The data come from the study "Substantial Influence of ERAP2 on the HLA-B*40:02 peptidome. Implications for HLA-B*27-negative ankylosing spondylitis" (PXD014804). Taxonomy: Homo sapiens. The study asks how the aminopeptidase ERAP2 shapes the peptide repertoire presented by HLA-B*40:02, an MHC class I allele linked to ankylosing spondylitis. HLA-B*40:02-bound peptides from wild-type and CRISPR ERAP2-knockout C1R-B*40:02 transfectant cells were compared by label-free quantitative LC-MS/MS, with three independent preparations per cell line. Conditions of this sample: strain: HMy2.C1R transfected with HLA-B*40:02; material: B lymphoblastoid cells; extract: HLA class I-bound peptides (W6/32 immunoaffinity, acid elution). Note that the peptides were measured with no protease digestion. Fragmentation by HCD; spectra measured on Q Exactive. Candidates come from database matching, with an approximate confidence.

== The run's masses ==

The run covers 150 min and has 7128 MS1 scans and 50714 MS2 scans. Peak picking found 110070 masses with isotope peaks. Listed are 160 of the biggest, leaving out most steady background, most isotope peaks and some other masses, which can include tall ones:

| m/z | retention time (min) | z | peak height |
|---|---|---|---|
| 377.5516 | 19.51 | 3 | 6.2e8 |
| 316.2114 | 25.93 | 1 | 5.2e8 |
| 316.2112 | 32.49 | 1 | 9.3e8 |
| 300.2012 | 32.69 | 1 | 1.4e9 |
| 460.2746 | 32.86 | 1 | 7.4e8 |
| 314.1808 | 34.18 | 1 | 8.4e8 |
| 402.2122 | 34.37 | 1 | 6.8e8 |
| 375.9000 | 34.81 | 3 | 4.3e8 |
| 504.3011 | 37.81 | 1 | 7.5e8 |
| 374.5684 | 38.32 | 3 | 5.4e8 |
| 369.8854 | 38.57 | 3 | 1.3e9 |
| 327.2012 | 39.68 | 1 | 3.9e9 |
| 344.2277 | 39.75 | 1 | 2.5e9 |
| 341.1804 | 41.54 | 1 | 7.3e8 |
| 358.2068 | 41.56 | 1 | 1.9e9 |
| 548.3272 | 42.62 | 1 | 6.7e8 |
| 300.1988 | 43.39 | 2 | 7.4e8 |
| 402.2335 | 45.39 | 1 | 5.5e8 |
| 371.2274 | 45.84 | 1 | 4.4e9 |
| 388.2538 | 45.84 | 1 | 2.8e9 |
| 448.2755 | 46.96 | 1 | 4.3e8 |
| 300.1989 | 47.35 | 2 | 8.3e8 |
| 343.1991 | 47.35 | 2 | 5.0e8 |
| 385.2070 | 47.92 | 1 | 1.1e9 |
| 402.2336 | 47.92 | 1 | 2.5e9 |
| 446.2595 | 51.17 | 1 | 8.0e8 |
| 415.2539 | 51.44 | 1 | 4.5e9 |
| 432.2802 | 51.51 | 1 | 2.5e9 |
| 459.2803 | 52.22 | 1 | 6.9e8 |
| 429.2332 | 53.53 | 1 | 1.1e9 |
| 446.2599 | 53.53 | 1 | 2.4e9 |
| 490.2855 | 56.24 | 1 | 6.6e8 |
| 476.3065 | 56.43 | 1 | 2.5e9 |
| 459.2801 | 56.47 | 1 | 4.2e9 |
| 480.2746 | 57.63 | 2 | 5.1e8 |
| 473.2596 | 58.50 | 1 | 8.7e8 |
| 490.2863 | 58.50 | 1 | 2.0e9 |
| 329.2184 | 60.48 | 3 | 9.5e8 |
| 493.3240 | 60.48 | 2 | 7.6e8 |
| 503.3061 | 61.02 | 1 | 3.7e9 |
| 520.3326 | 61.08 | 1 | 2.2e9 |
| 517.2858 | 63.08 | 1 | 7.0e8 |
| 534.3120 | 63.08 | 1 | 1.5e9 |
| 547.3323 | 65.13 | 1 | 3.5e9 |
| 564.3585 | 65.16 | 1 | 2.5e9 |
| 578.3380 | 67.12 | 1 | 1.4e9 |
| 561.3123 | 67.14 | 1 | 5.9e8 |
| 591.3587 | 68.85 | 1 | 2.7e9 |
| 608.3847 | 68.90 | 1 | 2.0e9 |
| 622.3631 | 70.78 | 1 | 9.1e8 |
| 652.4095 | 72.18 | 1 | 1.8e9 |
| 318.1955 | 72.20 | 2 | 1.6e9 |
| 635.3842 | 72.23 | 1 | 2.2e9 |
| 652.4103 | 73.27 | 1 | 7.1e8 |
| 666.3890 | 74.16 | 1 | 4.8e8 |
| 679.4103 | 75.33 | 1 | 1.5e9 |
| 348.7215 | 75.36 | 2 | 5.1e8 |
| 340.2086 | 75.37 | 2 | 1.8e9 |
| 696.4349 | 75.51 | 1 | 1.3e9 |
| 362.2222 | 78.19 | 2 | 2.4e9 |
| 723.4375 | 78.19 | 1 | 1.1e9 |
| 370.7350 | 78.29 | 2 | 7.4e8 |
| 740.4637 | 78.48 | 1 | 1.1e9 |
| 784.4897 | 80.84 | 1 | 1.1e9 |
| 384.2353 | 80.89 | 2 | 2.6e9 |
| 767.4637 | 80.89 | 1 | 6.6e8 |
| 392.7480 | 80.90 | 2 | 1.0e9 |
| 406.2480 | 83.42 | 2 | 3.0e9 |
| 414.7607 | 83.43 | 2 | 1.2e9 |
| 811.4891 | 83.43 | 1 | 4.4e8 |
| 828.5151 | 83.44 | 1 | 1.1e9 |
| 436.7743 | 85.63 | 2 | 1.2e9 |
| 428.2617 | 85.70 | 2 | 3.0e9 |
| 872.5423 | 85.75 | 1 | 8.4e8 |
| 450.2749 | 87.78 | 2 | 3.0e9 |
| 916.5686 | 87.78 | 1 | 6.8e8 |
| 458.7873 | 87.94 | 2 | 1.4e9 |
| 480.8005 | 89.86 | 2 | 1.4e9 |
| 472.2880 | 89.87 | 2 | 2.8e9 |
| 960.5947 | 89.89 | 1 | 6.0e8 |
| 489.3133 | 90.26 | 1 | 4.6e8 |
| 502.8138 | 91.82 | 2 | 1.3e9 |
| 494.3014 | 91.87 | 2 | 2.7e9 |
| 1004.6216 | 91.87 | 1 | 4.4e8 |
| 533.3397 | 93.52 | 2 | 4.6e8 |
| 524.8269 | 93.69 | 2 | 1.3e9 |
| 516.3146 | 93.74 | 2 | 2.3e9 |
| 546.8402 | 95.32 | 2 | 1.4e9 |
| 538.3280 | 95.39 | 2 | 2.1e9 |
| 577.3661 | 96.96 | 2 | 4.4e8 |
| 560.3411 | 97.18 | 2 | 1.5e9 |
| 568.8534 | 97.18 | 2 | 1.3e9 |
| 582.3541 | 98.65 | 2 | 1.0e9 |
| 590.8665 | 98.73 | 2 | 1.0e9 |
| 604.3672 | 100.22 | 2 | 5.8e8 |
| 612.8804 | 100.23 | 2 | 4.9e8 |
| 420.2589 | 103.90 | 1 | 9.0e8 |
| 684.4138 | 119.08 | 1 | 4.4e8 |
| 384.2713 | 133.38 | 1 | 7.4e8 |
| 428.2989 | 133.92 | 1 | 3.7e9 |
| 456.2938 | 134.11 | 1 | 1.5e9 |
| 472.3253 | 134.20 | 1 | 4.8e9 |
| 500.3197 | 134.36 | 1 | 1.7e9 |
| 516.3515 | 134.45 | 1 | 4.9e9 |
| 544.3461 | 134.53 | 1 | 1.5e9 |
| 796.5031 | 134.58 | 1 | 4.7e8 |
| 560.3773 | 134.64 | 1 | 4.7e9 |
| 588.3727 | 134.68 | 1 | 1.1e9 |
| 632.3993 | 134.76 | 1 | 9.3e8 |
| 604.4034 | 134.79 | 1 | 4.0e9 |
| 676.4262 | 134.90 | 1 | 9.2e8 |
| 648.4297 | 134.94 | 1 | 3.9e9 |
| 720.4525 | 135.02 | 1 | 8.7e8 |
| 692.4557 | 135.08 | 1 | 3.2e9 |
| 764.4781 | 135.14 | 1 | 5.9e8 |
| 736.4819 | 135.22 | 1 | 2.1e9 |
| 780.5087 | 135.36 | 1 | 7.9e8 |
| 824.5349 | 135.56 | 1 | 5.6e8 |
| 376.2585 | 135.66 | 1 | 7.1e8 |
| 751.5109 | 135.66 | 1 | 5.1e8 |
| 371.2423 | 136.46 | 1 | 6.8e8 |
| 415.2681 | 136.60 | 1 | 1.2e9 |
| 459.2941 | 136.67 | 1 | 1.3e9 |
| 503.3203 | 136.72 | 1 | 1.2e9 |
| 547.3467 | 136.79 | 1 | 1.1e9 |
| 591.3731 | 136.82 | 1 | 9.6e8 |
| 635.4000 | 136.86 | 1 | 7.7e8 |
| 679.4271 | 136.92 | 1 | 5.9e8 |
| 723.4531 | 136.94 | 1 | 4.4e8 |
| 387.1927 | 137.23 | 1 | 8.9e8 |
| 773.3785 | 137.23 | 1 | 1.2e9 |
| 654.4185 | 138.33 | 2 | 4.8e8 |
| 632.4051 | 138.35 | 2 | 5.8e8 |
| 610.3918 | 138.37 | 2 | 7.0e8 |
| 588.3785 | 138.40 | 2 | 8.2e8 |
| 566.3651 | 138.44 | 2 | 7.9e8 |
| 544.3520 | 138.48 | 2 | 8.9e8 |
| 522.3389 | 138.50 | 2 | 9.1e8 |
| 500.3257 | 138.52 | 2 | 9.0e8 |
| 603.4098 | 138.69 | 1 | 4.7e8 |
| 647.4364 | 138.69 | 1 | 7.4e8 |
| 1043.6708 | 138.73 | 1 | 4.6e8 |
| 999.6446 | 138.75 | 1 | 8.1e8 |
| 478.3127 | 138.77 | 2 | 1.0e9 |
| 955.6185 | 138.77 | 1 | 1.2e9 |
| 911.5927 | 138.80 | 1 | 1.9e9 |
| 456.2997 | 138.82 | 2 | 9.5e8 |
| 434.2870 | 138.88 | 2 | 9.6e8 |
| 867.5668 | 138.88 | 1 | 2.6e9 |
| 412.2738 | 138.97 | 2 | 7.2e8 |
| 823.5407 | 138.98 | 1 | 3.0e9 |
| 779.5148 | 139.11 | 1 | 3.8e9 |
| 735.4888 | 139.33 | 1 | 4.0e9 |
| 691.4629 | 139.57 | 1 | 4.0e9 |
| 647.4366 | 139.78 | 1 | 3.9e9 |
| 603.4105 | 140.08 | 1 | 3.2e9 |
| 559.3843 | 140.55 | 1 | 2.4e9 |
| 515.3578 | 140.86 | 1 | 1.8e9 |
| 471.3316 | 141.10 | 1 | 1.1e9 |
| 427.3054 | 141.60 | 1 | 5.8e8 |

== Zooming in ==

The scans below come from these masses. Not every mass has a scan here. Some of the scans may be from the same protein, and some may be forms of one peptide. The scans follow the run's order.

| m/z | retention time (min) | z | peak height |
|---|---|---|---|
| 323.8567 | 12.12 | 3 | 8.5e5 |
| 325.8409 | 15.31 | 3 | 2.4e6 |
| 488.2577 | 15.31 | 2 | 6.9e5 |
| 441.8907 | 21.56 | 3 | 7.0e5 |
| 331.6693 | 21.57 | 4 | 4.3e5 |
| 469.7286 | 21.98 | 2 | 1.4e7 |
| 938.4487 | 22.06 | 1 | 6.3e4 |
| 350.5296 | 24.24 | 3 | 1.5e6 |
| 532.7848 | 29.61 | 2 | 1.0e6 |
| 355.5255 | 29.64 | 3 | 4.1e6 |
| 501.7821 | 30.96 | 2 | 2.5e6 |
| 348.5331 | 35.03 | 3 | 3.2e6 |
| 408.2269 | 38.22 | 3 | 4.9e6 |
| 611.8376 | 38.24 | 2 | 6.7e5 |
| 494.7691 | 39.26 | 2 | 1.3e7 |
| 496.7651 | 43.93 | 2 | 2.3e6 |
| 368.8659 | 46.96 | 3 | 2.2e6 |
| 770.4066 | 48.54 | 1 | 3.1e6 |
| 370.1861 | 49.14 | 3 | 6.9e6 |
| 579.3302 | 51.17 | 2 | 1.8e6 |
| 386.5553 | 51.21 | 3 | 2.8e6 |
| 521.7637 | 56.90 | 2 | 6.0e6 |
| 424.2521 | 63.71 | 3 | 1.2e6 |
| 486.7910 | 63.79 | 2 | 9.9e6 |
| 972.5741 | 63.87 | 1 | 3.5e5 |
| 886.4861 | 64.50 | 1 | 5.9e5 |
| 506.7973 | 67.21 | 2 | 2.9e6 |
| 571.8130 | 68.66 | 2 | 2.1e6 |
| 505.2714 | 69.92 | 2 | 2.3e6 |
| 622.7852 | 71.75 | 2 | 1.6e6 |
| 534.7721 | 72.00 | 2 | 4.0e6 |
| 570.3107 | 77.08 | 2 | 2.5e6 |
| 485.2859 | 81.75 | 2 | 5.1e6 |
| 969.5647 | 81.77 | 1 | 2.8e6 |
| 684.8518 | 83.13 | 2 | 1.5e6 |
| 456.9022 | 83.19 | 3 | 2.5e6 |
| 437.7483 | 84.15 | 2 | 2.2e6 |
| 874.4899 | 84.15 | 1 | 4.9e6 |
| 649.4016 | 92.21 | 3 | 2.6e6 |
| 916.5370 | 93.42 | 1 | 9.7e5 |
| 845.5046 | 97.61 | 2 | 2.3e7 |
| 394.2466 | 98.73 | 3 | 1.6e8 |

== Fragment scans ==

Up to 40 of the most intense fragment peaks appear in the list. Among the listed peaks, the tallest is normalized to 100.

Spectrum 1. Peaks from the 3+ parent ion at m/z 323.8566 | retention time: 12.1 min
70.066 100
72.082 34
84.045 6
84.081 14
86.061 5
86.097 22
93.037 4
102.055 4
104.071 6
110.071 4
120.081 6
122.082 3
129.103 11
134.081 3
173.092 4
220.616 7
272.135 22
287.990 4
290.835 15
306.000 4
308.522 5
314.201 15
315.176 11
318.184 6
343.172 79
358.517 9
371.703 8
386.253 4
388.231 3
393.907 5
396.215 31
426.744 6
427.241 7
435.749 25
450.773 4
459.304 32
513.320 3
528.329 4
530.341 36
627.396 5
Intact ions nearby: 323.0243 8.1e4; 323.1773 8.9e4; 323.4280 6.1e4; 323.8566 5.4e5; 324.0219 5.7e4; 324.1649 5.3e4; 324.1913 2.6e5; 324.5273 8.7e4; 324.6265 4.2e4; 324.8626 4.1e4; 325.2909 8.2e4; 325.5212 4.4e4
Assignment: RDAPAGRKV [95%]
Peak identities:
mz,ion
70.066,immonium P
72.082,immonium V
84.081,immonium K-NH3
220.616,b4++
272.135,b2
314.201,y6++
315.176,a3
318.184,parent-NH3+++
343.172,b3
426.744,b8++
459.304,y4
530.341,y5
627.396,y6

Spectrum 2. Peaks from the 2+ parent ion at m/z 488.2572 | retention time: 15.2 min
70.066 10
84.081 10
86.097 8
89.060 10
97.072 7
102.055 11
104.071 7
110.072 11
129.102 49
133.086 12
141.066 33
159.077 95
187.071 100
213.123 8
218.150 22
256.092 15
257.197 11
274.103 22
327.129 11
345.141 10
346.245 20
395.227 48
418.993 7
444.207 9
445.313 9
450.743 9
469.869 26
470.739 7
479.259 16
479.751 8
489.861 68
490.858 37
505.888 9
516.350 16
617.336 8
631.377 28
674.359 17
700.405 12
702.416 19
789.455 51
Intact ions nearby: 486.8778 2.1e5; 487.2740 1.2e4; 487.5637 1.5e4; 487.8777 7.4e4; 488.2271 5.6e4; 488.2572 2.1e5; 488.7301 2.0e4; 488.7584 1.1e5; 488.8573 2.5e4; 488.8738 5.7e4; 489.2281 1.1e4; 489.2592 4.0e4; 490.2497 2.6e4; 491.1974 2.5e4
Assignment: GESADAVKKA [99%]
Peak identities:
mz,ion
84.081,immonium K-NH3
102.055,immonium E
159.077,a2
187.071,b2
218.150,y2
256.092,b3-H2O
257.197,int KK
274.103,b3
327.129,b4-H2O
345.141,b4
346.245,y3
395.227,y8++
445.313,y4
450.743,y9-H2O++
479.259,parent-H2O++
516.350,y5
631.377,y6
702.416,y7

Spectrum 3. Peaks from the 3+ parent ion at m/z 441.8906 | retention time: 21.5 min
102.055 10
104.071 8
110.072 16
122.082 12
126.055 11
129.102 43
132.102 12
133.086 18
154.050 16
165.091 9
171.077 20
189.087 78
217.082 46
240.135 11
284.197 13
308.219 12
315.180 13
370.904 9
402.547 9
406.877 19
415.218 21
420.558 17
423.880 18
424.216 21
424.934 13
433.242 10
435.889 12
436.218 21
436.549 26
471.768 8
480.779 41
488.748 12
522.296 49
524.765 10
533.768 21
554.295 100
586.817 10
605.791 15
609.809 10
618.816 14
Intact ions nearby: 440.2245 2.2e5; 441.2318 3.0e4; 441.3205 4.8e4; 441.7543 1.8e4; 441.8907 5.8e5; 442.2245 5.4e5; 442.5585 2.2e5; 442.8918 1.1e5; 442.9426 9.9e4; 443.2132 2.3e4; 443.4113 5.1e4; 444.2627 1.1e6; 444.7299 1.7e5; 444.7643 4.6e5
Assignment: SEM[Oxidation]SEEKRAKL [99%]
Peak identities:
mz,ion
102.055,immonium E
132.102,y1
189.087,a2
217.082,b2
308.219,y5++
420.558,parent-CH4SO+++
435.889,parent-H2O+++
436.218,parent-NH3+++
436.549,parent-NH3+++ iso1
471.768,y8-H2O++
480.779,y8++
522.296,y9-CH4SO++
554.295,y9++
586.817,y10-CH4SO++
609.809,y10-H2O++
618.816,y10++

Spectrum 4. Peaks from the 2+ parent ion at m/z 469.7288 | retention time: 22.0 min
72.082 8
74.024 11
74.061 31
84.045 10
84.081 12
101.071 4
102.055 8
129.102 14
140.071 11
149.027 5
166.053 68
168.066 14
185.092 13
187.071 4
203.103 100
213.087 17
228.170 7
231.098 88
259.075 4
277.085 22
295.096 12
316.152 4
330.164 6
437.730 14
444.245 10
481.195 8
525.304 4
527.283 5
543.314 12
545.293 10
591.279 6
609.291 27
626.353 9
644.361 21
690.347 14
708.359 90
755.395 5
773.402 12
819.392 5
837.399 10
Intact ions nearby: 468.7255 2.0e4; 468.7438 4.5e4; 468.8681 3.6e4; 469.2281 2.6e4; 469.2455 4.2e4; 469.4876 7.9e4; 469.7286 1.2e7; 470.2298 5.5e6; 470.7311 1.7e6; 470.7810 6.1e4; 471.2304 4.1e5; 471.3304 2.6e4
Assignment: TEVKSVEM[Oxidation] [99%]
Peak identities:
mz,ion
72.082,immonium V
74.061,a1
84.045,immonium E-H2O
84.081,immonium K-NH3
102.055,immonium E
166.053,y1
203.103,a2
213.087,b2-H2O
228.170,int VK
231.098,b2
277.085,y2-H2O
295.096,y2
316.152,int SVE
330.164,b3
437.730,parent-CH4SO++
444.245,int EVKS
481.195,y4
527.283,b5-H2O
545.293,b5
591.279,y5-H2O
609.291,y5
626.353,b6-H2O
644.361,b6
690.347,y6-H2O
708.359,y6
755.395,b7-H2O
773.402,b7
819.392,y7-H2O
837.399,y7

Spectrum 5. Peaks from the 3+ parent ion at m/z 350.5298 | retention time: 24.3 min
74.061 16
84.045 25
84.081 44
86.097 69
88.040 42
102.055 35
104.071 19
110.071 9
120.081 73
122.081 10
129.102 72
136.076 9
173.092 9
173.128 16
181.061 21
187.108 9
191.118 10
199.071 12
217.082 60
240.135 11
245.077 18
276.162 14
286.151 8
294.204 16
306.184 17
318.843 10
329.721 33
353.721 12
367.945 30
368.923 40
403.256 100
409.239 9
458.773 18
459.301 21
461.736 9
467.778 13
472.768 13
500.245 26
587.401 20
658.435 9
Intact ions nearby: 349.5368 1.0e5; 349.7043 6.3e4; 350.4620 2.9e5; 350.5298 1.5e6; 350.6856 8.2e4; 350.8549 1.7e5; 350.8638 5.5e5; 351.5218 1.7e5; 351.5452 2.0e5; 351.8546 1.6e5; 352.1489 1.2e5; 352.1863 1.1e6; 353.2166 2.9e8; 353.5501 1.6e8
Assignment: DEFAKGRKV [99%]
Peak identities:
mz,ion
84.045,immonium E-H2O
84.081,immonium K-NH3
88.040,a1
102.055,immonium E
120.081,immonium F
217.082,a2
245.077,b2
294.204,y5++
329.721,y6++
403.256,y7++
458.773,y8-H2O++
459.301,y4
467.778,y8++
587.401,y5
658.435,y6

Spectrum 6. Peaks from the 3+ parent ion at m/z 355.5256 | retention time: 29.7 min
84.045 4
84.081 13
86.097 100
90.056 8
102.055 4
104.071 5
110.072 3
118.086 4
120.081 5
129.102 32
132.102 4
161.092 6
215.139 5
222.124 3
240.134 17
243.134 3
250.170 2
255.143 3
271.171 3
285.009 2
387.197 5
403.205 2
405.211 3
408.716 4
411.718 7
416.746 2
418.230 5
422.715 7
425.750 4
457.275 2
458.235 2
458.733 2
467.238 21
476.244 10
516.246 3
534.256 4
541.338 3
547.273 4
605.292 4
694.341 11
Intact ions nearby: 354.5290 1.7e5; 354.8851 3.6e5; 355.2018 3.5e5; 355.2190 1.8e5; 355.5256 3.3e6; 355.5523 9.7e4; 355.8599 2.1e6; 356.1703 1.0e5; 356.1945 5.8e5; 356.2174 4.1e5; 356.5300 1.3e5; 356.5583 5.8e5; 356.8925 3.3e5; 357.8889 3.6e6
Assignment: IEKFEKEAA [99%]
Peak identities:
mz,ion
84.045,immonium E-H2O
84.081,immonium K-NH3
86.097,immonium L/I
90.056,y1
102.055,immonium E
120.081,immonium F
161.092,y2
215.139,a2
243.134,b2
403.205,y7-NH3++
405.211,int EKF
411.718,y7++
418.230,y4
467.238,y8-H2O++
476.244,y8++
534.256,int EKFE
547.273,y5
694.341,y6

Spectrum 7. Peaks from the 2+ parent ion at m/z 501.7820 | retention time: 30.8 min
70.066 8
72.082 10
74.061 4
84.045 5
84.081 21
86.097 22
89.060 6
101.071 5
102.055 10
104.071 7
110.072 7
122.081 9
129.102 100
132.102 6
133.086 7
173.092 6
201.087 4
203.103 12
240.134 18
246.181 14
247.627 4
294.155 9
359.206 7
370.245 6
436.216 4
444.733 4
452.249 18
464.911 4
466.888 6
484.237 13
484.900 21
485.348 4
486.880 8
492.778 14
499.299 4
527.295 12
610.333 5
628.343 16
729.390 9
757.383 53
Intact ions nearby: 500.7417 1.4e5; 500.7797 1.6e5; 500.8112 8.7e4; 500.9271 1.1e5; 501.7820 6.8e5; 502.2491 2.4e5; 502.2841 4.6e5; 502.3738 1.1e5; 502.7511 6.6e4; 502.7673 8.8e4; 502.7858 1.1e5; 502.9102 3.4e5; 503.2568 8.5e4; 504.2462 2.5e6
Assignment: REAGITEKV [75%]; else RLSAEAEKV [25%]
Different peptides fit this precursor.
Peak identities (top candidate):
mz,ion
72.082,immonium V
74.061,immonium T
84.045,immonium E-H2O
84.081,immonium K-NH3
86.097,immonium L/I
102.055,immonium E
246.181,y2
359.206,y7++
492.778,parent-H2O++
499.299,a5
527.295,b5
610.333,b6-H2O
628.343,b6
729.390,a7
757.383,b7

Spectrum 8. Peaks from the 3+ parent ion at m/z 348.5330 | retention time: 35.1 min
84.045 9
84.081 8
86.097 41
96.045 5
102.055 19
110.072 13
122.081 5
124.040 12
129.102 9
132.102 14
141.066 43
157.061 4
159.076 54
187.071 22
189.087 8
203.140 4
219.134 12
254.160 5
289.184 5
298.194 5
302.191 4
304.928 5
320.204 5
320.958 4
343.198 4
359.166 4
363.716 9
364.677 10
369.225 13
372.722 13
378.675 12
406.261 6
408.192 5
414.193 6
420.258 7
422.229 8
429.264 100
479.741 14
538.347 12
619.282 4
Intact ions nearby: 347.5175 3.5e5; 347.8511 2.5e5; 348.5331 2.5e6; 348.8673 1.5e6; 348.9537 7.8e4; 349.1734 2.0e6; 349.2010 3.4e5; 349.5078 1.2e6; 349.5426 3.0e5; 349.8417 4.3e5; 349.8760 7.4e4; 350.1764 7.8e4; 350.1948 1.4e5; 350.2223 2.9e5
Assignment: GEPRVGKTSL [90%]
Peak identities:
mz,ion
84.045,immonium E-H2O
84.081,immonium K-NH3
86.097,immonium L/I
102.055,immonium E
132.102,y1
159.076,a2
187.071,b2
189.087,int TS
219.134,y2
254.160,y7+++
420.258,y8-H2O++
429.264,y8++
538.347,int PRVGK

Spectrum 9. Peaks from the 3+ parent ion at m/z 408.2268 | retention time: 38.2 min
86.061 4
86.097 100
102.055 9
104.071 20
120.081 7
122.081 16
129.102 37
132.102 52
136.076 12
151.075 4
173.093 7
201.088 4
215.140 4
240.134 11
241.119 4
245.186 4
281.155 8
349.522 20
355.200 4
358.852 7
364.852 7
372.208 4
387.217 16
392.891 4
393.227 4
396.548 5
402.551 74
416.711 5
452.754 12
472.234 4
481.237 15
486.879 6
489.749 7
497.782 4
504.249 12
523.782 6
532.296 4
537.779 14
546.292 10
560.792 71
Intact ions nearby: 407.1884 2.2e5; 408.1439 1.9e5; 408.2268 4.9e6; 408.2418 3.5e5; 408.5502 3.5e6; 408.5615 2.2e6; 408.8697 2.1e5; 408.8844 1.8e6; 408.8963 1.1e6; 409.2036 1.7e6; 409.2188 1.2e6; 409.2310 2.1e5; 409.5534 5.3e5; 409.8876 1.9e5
Assignment: KEKGYDKELL [60%]; else none of these [40%]
Peak identities:
mz,ion
86.097,immonium L/I
102.055,immonium E
132.102,y1
136.076,immonium Y
240.134,b2-H2O
241.119,b2-NH3
245.186,y2
402.551,parent-NH3+++
416.711,b7-NH3++
481.237,b8-NH3++
489.749,b8++
537.779,b9-NH3++
546.292,b9++

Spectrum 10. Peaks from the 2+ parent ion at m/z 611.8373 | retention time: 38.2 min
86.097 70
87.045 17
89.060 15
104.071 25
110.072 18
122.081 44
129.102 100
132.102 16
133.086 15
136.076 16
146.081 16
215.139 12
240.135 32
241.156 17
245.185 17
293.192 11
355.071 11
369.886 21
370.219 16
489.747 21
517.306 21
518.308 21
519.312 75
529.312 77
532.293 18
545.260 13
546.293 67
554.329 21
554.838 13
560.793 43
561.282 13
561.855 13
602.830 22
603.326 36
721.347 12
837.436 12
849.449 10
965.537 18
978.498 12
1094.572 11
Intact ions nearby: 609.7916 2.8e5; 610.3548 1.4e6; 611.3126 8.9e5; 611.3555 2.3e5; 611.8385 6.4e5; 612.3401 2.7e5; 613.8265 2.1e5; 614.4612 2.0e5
Assignment: KEKGYDKELL [99%]
Peak identities:
mz,ion
86.097,immonium L/I
132.102,y1
136.076,immonium Y
240.135,b2-H2O
245.185,y2
489.747,b8++
546.293,b9++
602.830,parent-H2O++
603.326,parent-NH3++
721.347,b6
837.436,y7
849.449,b7
965.537,y8
978.498,b8
1094.572,y9

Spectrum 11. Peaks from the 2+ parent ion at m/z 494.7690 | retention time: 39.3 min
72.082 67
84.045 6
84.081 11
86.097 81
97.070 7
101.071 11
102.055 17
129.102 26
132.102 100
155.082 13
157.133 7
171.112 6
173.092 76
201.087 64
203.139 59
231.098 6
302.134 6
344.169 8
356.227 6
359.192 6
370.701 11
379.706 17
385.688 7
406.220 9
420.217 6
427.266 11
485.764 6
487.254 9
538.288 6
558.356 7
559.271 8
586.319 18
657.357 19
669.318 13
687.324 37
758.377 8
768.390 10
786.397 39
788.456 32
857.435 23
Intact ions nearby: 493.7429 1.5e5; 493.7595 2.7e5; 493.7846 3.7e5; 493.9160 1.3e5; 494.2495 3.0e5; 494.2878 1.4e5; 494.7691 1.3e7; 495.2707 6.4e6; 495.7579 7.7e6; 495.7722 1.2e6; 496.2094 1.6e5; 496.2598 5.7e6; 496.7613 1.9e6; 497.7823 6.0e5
Assignment: AETEKQVAL [99%]
Peak identities:
mz,ion
72.082,immonium V
84.045,immonium E-H2O
84.081,immonium K-NH3
86.097,immonium L/I
101.071,immonium Q
102.055,immonium E
132.102,y1
171.112,int VA
173.092,a2
201.087,b2
203.139,y2
231.098,int ET
302.134,b3
344.169,b6++
356.227,int KQV
359.192,int TEK
420.217,b8-H2O++
427.266,int KQVA
485.764,parent-H2O++
487.254,int TEKQ
558.356,y5
559.271,b5
669.318,b6-H2O
687.324,b6
768.390,b7-H2O
786.397,b7
788.456,y7
857.435,b8

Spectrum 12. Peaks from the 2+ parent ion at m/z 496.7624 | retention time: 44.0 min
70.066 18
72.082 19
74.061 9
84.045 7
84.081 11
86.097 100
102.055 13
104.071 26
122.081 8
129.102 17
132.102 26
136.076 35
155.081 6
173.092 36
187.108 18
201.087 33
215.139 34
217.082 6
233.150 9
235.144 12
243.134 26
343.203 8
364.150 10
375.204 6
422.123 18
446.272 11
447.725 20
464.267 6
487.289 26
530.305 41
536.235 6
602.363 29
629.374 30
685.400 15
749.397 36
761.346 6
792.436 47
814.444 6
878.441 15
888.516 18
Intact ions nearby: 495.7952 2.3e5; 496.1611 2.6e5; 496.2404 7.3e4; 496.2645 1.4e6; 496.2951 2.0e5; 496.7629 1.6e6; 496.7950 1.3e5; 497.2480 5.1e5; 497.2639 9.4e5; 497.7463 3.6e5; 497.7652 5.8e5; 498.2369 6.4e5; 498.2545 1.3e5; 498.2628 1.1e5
Assignment: AEYVARNGL [99%]
Peak identities:
mz,ion
72.082,immonium V
84.045,immonium E-H2O
86.097,immonium L/I
102.055,immonium E
132.102,y1
136.076,immonium Y
173.092,a2
201.087,b2
364.150,b3
530.305,y5
629.374,y6
792.436,y7

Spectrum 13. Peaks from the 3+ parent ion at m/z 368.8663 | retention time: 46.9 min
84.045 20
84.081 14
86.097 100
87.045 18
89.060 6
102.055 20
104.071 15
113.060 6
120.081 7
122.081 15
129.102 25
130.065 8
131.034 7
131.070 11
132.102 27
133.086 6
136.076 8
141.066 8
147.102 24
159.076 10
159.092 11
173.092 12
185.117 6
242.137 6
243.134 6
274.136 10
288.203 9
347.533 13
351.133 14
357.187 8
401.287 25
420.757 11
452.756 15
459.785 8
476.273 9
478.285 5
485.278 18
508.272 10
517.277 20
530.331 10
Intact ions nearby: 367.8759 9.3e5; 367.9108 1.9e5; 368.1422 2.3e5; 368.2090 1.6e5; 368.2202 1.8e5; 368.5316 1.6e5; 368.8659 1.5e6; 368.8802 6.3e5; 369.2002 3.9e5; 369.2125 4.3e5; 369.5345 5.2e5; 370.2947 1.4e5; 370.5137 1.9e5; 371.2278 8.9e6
Assignment: AERM[Oxidation]AELRL [99%]
Peak identities:
mz,ion
84.045,immonium E-H2O
86.097,immonium L/I
102.055,immonium E
132.102,y1
173.092,a2
243.134,int EL
288.203,y2
347.533,parent-CH4SO+++
357.187,b3
401.287,y3
420.757,y7-CH4SO++
452.756,y7++
485.278,y8-CH4SO++
508.272,y8-H2O++
517.277,y8++
530.331,y4

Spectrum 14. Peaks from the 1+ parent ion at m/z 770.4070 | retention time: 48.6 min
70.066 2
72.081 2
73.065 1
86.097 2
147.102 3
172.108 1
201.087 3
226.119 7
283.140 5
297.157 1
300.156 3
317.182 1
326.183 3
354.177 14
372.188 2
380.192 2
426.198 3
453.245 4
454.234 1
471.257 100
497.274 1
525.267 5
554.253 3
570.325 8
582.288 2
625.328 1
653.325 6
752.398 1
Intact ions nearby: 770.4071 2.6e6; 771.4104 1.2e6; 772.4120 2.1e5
Assignment: AEVPGAGAV [99%]
Peak identities:
mz,ion
70.066,immonium P
72.081,immonium V
201.087,b2
226.119,int PGA
283.140,int PGAG
300.156,b3
317.182,y4
354.177,int PGAGA
454.234,b5
471.257,y6
497.274,a6
525.267,b6
570.325,y7
582.288,b7
625.328,a8
653.325,b8
752.398,parent-H2O

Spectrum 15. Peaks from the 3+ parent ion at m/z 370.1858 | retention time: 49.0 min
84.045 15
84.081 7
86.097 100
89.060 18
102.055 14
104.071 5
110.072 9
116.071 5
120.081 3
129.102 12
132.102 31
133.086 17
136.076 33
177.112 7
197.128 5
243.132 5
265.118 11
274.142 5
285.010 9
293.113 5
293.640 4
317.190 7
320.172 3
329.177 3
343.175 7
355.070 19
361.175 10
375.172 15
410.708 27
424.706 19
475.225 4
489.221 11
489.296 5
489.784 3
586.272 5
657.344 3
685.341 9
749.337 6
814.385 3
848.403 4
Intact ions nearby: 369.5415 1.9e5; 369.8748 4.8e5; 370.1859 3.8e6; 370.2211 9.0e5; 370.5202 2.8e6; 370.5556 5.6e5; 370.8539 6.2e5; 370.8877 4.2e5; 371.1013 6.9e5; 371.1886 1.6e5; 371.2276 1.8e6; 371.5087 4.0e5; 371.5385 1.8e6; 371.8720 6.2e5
Assignment: YEHRYVEL [98%]
Peak identities:
mz,ion
84.045,immonium E-H2O
86.097,immonium L/I
102.055,immonium E
110.072,immonium H
132.102,y1
136.076,immonium Y
243.132,y2-H2O
265.118,a2
293.113,b2
293.640,b4++
320.172,int RY
375.172,b5++
424.706,b6++
586.272,b4
749.337,b5
848.403,b6

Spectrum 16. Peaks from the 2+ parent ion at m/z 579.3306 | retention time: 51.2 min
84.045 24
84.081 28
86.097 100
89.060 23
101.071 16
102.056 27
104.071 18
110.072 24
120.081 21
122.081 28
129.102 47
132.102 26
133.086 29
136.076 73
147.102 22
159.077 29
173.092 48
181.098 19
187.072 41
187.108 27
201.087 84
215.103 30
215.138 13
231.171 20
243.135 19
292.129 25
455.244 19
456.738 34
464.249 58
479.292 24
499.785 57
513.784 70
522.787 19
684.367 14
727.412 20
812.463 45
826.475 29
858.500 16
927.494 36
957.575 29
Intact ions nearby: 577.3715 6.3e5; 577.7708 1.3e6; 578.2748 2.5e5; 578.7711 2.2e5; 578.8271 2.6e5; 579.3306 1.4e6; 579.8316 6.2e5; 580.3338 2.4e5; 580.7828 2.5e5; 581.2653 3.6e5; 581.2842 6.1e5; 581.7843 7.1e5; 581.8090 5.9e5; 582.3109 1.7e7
Assignment: AEVERVKDVL [99%]
Peak identities:
mz,ion
84.045,immonium E-H2O
84.081,immonium K-NH3
86.097,immonium L/I
102.056,immonium E
132.102,y1
173.092,a2
187.108,int DV-CO
201.087,b2
215.103,int DV
231.171,y2
455.244,b8-H2O++
464.249,b8++
479.292,y8++
513.784,b9++
684.367,b6
812.463,b7
858.500,y7
927.494,b8
957.575,y8

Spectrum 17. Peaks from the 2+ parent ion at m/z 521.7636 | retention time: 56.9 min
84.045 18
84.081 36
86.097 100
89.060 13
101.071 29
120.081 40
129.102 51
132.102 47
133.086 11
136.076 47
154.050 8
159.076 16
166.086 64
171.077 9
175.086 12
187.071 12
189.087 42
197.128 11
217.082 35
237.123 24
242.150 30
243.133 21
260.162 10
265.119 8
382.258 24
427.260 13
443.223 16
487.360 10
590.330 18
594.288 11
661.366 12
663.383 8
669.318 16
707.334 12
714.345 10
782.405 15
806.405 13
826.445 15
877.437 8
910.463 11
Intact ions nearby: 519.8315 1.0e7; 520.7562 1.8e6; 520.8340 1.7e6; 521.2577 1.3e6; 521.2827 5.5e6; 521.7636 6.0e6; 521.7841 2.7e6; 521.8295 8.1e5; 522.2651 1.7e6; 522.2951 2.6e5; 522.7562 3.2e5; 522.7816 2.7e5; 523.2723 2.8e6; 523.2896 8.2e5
Assignment: SEYGKAAVAF [99%]
Peak identities:
mz,ion
84.045,immonium E-H2O
84.081,immonium K-NH3
120.081,immonium F
136.076,immonium Y
166.086,y1
189.087,a2
217.082,b2
237.123,y2
242.150,int AAV
663.383,y7
707.334,b7
806.405,b8
826.445,y8
877.437,b9

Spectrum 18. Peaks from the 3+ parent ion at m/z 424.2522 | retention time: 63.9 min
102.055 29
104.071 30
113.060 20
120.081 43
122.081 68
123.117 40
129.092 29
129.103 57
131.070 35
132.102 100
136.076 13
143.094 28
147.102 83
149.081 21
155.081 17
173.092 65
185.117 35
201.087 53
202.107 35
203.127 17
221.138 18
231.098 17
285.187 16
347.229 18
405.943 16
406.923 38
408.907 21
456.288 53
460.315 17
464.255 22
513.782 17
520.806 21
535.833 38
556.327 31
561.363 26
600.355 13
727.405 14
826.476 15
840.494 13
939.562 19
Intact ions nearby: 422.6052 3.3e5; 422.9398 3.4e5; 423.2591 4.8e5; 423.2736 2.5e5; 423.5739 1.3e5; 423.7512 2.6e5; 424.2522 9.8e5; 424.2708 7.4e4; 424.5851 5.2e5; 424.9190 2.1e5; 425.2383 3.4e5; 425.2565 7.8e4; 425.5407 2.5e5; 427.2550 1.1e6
Against scan 16, the neutral mass is about 113.09 Da heavier. The peaks in common include that scan's b2, b9++ and y1. Moved by the same mass, divided by the ion's charge: that scan's y8++ to 535.833 (y9++ here).
Assignment: AEVERVKDVLL [95%]
Peak identities:
mz,ion
102.055,immonium E
132.102,y1
173.092,a2
201.087,b2
285.187,y5-H2O++
513.782,b9++
535.833,y9++
600.355,y10++

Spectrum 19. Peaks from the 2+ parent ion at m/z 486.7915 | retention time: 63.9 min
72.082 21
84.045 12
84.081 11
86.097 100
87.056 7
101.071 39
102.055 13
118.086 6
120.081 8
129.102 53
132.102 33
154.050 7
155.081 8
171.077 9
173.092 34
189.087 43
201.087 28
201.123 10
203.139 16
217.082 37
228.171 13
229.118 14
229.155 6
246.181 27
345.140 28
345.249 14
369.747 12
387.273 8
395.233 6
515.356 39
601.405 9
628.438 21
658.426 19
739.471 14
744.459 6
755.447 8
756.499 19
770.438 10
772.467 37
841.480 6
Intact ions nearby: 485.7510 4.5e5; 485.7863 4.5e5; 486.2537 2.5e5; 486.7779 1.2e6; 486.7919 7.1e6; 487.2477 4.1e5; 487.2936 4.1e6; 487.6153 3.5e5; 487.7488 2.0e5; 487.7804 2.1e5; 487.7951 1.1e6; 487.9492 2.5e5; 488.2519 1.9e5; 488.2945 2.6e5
Assignment: SEQIGIVKV [99%]
Peak identities:
mz,ion
72.082,immonium V
84.045,immonium E-H2O
84.081,immonium K-NH3
86.097,immonium L/I
101.071,immonium Q
102.055,immonium E
118.086,y1
189.087,a2
217.082,b2
228.171,y2-H2O
229.155,y2-NH3
246.181,y2
345.140,b3
345.249,y3
515.356,y5
628.438,y6
739.471,y7-NH3
756.499,y7
Likely co-fragmented peptide: AENGLTVRL [z=2] - y1 132.102, b2 201.087, y3 387.273, y5 601.405, y6 658.426, y7 772.467

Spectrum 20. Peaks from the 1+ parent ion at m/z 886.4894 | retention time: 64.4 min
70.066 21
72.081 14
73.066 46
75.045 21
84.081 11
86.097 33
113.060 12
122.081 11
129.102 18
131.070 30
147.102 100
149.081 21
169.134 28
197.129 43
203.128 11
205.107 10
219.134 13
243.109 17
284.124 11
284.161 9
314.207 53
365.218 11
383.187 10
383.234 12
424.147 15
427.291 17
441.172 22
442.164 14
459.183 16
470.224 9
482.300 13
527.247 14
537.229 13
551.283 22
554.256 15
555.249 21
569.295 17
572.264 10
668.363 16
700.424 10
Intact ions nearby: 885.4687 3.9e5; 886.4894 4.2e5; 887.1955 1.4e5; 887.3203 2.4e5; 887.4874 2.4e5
Assignment: GEPVSVVTV [98%]
Peak identities:
mz,ion
70.066,immonium P
72.081,immonium V
219.134,y2
284.124,b3
383.187,b4
470.224,b5
551.283,b6-H2O
569.295,b6
668.363,b7
700.424,y7

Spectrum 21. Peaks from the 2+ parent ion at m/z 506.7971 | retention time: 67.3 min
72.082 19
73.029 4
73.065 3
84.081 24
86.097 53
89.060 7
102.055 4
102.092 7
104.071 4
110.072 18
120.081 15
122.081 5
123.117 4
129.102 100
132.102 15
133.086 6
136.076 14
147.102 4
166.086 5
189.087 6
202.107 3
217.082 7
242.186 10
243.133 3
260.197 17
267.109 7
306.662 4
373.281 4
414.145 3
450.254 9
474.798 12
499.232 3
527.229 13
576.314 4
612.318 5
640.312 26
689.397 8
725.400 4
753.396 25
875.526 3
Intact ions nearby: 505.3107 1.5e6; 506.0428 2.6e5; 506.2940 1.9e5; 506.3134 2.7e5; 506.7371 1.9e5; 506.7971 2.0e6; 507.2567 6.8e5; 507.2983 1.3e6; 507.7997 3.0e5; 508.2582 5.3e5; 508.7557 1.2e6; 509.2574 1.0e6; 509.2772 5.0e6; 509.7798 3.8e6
Assignment: HEM[Oxidation]IILKL [99%]
Peak identities:
mz,ion
84.081,immonium K-NH3
86.097,immonium L/I
102.055,immonium E
110.072,immonium H
132.102,y1
242.186,y2-H2O
260.197,y2
267.109,b2
373.281,y3
414.145,b3
474.798,parent-CH4SO++
499.232,a4
527.229,b4
576.314,b5-CH4SO
612.318,a5
640.312,b5
689.397,b6-CH4SO
725.400,a6
753.396,b6
875.526,y7

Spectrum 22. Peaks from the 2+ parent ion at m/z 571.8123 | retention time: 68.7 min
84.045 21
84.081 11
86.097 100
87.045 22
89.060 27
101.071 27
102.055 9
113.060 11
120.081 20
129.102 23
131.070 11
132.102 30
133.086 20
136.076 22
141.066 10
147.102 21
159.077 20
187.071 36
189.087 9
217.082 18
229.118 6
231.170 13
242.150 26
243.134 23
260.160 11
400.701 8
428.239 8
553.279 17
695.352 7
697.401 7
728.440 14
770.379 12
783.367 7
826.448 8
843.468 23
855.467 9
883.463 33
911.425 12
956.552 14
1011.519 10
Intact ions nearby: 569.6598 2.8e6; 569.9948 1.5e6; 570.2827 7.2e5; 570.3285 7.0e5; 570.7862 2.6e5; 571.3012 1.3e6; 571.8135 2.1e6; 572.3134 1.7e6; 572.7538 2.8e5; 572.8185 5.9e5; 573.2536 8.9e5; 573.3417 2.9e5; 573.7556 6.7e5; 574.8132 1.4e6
Assignment: GELDQRALQL [99%]
Peak identities:
mz,ion
84.045,immonium E-H2O
86.097,immonium L/I
101.071,immonium Q
102.055,immonium E
132.102,y1
159.077,a2
187.071,b2
229.118,int LD
242.150,y2-H2O
243.134,y2-NH3
260.160,y2
728.440,y6
770.379,b7
826.448,y7-NH3
843.468,y7
855.467,a8
883.463,b8
956.552,y8
1011.519,b9

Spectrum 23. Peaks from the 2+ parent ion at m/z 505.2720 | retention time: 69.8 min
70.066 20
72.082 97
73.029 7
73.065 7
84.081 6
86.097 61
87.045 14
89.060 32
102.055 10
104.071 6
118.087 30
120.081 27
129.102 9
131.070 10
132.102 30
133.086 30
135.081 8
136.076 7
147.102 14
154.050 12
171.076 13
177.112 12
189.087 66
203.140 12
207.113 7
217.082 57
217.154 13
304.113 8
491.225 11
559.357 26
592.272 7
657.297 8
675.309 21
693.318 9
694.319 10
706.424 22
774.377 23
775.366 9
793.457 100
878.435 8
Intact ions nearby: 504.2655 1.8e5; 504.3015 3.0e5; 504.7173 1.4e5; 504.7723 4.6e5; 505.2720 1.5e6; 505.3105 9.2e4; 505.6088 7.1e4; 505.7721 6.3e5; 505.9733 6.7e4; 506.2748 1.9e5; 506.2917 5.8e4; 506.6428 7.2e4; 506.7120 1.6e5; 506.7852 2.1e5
Assignment: SESFSRIAL [99%]
Peak identities:
mz,ion
86.097,immonium L/I
102.055,immonium E
120.081,immonium F
132.102,y1
189.087,a2
203.140,y2
217.082,b2
304.113,b3
559.357,y5
694.319,b6
706.424,y6
793.457,y7
878.435,b8

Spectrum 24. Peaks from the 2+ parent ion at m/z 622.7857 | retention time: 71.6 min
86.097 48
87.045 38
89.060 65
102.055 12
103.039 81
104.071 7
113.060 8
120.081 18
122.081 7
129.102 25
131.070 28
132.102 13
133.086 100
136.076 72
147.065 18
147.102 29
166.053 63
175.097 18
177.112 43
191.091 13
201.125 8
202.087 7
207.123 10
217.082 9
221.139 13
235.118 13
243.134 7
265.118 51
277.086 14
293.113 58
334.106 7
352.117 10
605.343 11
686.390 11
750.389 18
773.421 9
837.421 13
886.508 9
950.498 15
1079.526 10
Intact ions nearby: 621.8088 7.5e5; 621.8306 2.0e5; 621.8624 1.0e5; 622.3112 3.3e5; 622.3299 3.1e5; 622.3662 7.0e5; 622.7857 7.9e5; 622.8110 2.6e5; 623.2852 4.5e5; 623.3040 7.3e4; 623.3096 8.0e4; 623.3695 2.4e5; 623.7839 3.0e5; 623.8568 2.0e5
Assignment: KEFNFNLGEM[Oxidation] [60%]; else none of these [40%]
Peak identities:
mz,ion
86.097,immonium L/I
102.055,immonium E
120.081,immonium F
166.053,y1
277.086,y2-H2O
334.106,y3-H2O
352.117,y3
1079.526,b9

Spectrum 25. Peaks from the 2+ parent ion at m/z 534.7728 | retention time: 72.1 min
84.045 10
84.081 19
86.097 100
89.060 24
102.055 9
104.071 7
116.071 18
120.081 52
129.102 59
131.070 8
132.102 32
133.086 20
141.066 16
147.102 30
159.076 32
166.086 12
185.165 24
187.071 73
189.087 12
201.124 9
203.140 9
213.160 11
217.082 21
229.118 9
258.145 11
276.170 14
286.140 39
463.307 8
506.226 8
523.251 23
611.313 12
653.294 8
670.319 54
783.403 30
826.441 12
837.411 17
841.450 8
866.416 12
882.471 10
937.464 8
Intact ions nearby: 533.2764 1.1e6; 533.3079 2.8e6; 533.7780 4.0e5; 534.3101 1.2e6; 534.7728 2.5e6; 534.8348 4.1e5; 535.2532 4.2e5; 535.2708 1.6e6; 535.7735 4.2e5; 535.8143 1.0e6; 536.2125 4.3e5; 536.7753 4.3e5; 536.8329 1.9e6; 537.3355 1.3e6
Assignment: GEVIFKDNF [99%]
Peak identities:
mz,ion
84.045,immonium E-H2O
84.081,immonium K-NH3
86.097,immonium L/I
102.055,immonium E
120.081,immonium F
159.076,a2
166.086,y1
185.165,int VI-CO
187.071,b2
201.124,int EV-CO
213.160,int VI
229.118,int EV
258.145,a3
276.170,int FK
286.140,b3
506.226,y4-NH3
523.251,y4
653.294,y5-NH3
670.319,y5
783.403,y6
882.471,y7

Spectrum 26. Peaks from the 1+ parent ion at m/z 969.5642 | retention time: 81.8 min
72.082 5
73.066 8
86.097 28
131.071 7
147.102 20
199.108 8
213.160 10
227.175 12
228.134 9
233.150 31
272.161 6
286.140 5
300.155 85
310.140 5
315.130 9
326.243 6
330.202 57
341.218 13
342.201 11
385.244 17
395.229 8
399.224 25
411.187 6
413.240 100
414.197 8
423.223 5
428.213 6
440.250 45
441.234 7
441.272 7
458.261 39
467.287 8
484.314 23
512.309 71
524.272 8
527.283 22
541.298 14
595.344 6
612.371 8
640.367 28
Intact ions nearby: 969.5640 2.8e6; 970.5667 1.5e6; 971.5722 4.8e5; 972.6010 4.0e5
Assignment: ADILVQPTL [99%]
Peak identities:
mz,ion
72.082,immonium V
86.097,immonium L/I
199.108,int PT
213.160,int LV
227.175,int IL
228.134,int VQ
233.150,y2
272.161,a3
300.155,b3
326.243,int ILV
330.202,y3
341.218,int LVQ
342.201,int DIL
385.244,a4
395.229,b4-H2O
413.240,b4
440.250,y4-H2O
441.234,y4-NH3
441.272,int DILV
458.261,y4
484.314,a5
512.309,b5
612.371,a6
640.367,b6

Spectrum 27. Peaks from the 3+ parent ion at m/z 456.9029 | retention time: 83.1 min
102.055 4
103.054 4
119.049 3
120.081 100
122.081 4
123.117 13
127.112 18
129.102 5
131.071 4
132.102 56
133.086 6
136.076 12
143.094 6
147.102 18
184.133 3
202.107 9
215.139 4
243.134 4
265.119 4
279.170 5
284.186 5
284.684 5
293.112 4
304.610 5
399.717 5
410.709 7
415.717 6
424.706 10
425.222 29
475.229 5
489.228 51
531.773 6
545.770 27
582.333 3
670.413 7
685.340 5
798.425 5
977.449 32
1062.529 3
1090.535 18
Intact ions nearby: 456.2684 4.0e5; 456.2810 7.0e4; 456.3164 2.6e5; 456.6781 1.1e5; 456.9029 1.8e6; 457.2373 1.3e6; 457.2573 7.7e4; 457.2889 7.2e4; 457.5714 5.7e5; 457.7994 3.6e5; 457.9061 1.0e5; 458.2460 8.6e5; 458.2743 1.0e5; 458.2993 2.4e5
Relative to scan 15, this peptide measures about 260.15 Da heavier. Shared peaks include scan 15's b2, b6++ and y1.
Assignment: YEHRYVELFL [99%]
Peak identities:
mz,ion
102.055,immonium E
120.081,immonium F
132.102,y1
136.076,immonium Y
215.139,int EL-CO
243.134,int EL
265.119,a2
279.170,y2
293.112,b2
424.706,b6++
489.228,b7++
545.770,b8++
977.449,b7
1090.535,b8

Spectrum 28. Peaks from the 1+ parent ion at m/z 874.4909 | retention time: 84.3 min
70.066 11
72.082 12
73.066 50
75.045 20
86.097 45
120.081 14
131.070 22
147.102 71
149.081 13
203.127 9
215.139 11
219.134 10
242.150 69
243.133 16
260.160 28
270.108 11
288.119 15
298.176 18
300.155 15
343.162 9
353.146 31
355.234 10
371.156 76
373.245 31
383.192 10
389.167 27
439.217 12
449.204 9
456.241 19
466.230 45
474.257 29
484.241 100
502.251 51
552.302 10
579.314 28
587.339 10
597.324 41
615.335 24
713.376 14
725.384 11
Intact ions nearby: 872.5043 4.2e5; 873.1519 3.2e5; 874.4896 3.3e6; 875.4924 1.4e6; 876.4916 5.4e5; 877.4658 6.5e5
Assignment: GETTILQL [99%]
Peak identities:
mz,ion
86.097,immonium L/I
215.139,int TI
242.150,y2-H2O
260.160,y2
288.119,b3
355.234,y3-H2O
371.156,b4-H2O
373.245,y3
389.167,b4
474.257,a5
484.241,b5-H2O
502.251,b5
587.339,a6
597.324,b6-H2O
615.335,b6
725.384,b7-H2O

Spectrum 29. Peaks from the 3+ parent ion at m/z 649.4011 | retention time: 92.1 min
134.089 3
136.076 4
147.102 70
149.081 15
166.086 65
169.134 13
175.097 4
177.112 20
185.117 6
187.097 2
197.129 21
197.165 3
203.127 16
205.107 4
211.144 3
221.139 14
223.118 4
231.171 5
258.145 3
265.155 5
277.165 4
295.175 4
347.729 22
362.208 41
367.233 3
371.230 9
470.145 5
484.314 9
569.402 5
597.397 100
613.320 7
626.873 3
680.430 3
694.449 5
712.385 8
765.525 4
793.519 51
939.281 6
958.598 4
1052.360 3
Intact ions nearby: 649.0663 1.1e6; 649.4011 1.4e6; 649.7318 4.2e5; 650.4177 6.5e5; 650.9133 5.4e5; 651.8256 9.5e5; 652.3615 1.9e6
Assignment: unassigned

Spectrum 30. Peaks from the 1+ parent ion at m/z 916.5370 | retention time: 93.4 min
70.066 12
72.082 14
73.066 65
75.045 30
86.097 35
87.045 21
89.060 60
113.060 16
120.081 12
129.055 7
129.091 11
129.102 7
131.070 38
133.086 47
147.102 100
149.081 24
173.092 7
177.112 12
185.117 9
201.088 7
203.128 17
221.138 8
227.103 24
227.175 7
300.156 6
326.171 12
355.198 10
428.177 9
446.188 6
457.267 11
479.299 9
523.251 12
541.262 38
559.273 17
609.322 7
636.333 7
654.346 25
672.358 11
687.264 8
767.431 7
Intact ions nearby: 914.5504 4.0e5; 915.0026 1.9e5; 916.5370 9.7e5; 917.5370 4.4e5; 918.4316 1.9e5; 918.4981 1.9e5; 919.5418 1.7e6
Assignment: EASGTLLLL [85%]; else none of these [15%]
Peak identities:
mz,ion
86.097,immonium L/I
173.092,a2
201.088,b2
227.175,y2-H2O
428.177,b5-H2O
446.188,b5
541.262,b6-H2O
559.273,b6
654.346,b7-H2O
672.358,b7
767.431,b8-H2O

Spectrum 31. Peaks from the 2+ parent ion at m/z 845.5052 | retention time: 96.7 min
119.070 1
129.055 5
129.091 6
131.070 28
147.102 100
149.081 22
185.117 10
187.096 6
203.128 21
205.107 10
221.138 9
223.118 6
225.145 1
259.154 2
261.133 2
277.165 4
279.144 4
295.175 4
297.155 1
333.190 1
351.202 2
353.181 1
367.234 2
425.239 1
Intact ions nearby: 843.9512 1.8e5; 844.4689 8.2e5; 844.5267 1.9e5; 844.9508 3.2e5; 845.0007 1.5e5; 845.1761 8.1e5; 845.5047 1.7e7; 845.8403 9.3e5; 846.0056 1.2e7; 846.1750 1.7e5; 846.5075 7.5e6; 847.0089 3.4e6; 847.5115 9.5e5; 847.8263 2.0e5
Assignment: no reliable match

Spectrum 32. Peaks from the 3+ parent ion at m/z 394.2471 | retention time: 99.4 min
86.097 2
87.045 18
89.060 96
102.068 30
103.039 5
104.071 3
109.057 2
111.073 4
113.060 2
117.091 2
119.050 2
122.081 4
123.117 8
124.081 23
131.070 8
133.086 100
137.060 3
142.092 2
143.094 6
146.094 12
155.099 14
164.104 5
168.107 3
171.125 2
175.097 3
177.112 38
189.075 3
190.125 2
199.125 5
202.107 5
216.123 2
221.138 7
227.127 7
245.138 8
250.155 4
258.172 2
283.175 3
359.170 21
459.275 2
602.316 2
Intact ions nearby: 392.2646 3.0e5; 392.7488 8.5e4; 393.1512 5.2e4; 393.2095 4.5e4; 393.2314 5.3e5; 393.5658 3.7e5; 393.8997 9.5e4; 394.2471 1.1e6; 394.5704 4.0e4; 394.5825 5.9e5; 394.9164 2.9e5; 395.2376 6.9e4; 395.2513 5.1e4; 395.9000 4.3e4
Assignment: no peptide assigned

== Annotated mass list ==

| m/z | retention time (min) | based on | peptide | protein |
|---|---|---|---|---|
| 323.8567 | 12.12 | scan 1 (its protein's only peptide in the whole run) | RDAPAGRKV | RPL8 (rests on one peptide) |
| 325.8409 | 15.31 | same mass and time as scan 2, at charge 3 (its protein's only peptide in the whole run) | GESADAVKKA | FXR1 (rests on one peptide) |
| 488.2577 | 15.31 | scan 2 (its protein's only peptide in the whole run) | GESADAVKKA | FXR1 (rests on one peptide) |
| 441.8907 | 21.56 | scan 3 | SEM[Oxidation]SEEKRAKL | U2SURP |
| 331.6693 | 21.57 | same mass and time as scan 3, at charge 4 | SEM[Oxidation]SEEKRAKL | U2SURP |
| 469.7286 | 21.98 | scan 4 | TEVKSVEM[Oxidation] | EEF1A1 (or a close relative) |
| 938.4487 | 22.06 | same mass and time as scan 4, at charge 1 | TEVKSVEM[Oxidation] | EEF1A1 (or a close relative) |
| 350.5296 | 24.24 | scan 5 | DEFAKGRKV | VPS35 |
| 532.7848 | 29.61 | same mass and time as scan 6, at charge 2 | IEKFEKEAA | EEF1A1 (or a close relative) |
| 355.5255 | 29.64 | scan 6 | IEKFEKEAA | EEF1A1 (or a close relative) |
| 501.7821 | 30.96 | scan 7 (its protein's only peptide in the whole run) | REAGITEKV (uncertain) | TPI1, if the peptide is right (rests on one peptide) |
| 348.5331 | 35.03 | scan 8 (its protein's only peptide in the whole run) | GEPRVGKTSL | RHOT1 (rests on one peptide) |
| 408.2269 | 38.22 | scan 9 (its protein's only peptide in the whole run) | KEKGYDKELL (uncertain) | NT5DC1, if the peptide is right (rests on one peptide) |
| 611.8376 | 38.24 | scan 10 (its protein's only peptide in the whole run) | KEKGYDKELL | NT5DC1 (rests on one peptide) |
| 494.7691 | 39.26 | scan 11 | AETEKQVAL | FHOD1 |
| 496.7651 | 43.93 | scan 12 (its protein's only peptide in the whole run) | AEYVARNGL | SFSWAP (rests on one peptide) |
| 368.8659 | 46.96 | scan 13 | AERM[Oxidation]AELRL | ZNFX1 |
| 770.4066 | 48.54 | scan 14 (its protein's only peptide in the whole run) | AEVPGAGAV | SAP30 (rests on one peptide) |
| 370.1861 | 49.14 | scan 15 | YEHRYVEL | HNRNPH1 |
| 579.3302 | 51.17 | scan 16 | AEVERVKDVL | MYO1G |
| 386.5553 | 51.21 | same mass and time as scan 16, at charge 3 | AEVERVKDVL | MYO1G |
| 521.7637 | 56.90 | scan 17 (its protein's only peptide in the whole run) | SEYGKAAVAF | NAPG (rests on one peptide) |
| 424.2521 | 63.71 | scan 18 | AEVERVKDVLL | MYO1G |
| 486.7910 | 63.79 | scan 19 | SEQIGIVKV | MYCBP2 |
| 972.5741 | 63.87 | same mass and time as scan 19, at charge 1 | SEQIGIVKV | MYCBP2 |
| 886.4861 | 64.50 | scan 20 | GEPVSVVTV | FHOD1 |
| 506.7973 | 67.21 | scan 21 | HEM[Oxidation]IILKL | RNF213 |
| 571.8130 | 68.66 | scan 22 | GELDQRALQL | MDN1 |
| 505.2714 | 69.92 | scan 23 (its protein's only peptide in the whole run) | SESFSRIAL | CDK14 (rests on one peptide) |
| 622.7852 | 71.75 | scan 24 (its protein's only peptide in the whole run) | KEFNFNLGEM[Oxidation] (uncertain) | NIPA1, if the peptide is right (rests on one peptide) |
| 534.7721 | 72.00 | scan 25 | GEVIFKDNF | BBS2 |
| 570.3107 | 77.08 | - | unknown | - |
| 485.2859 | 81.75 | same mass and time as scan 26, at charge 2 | ADILVQPTL | MDN1 |
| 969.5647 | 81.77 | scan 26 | ADILVQPTL | MDN1 |
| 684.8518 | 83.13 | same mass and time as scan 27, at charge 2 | YEHRYVELFL | HNRNPH1 |
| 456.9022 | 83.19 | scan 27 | YEHRYVELFL | HNRNPH1 |
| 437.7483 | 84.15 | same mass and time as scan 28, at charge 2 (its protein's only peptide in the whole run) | GETTILQL | PRC1 (rests on one peptide) |
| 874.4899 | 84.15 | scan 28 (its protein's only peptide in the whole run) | GETTILQL | PRC1 (rests on one peptide) |
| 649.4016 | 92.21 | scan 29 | unknown | - |
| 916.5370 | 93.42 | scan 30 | EASGTLLLL | - |
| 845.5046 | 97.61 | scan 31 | unknown | - |
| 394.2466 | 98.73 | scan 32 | probably an ethoxylated polymer, in a series with steps of C2H4O | - |

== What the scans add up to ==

- Scans 4 and 6: 2 peptides of Elongation factor 1-alpha 1 (EEF1A1, P68104). These scans cover residues 39-47 and 287-294 of its 462 residues. Each could also come from a close relative.
- Scans 11 and 20: 2 peptides of FH1/FH2 domain-containing protein 1 (FHOD1, Q9Y613). These scans cover residues 10-18 and 450-458 of its 1164 residues.
- Scans 15 and 27: 2 peptides of Heterogeneous nuclear ribonucleoprotein H (HNRNPH1, P31943). These scans cover residues 372-381 of its 449 residues.
- Scans 16 and 18: 2 peptides of Unconventional myosin-Ig (MYO1G, B0I1T2). These scans cover residues 129-139 of its 1018 residues.
- Scans 22 and 26: 2 peptides of Midasin (MDN1, Q9NU22). These scans cover residues 3514-3523 and 3586-3594 of its 5596 residues.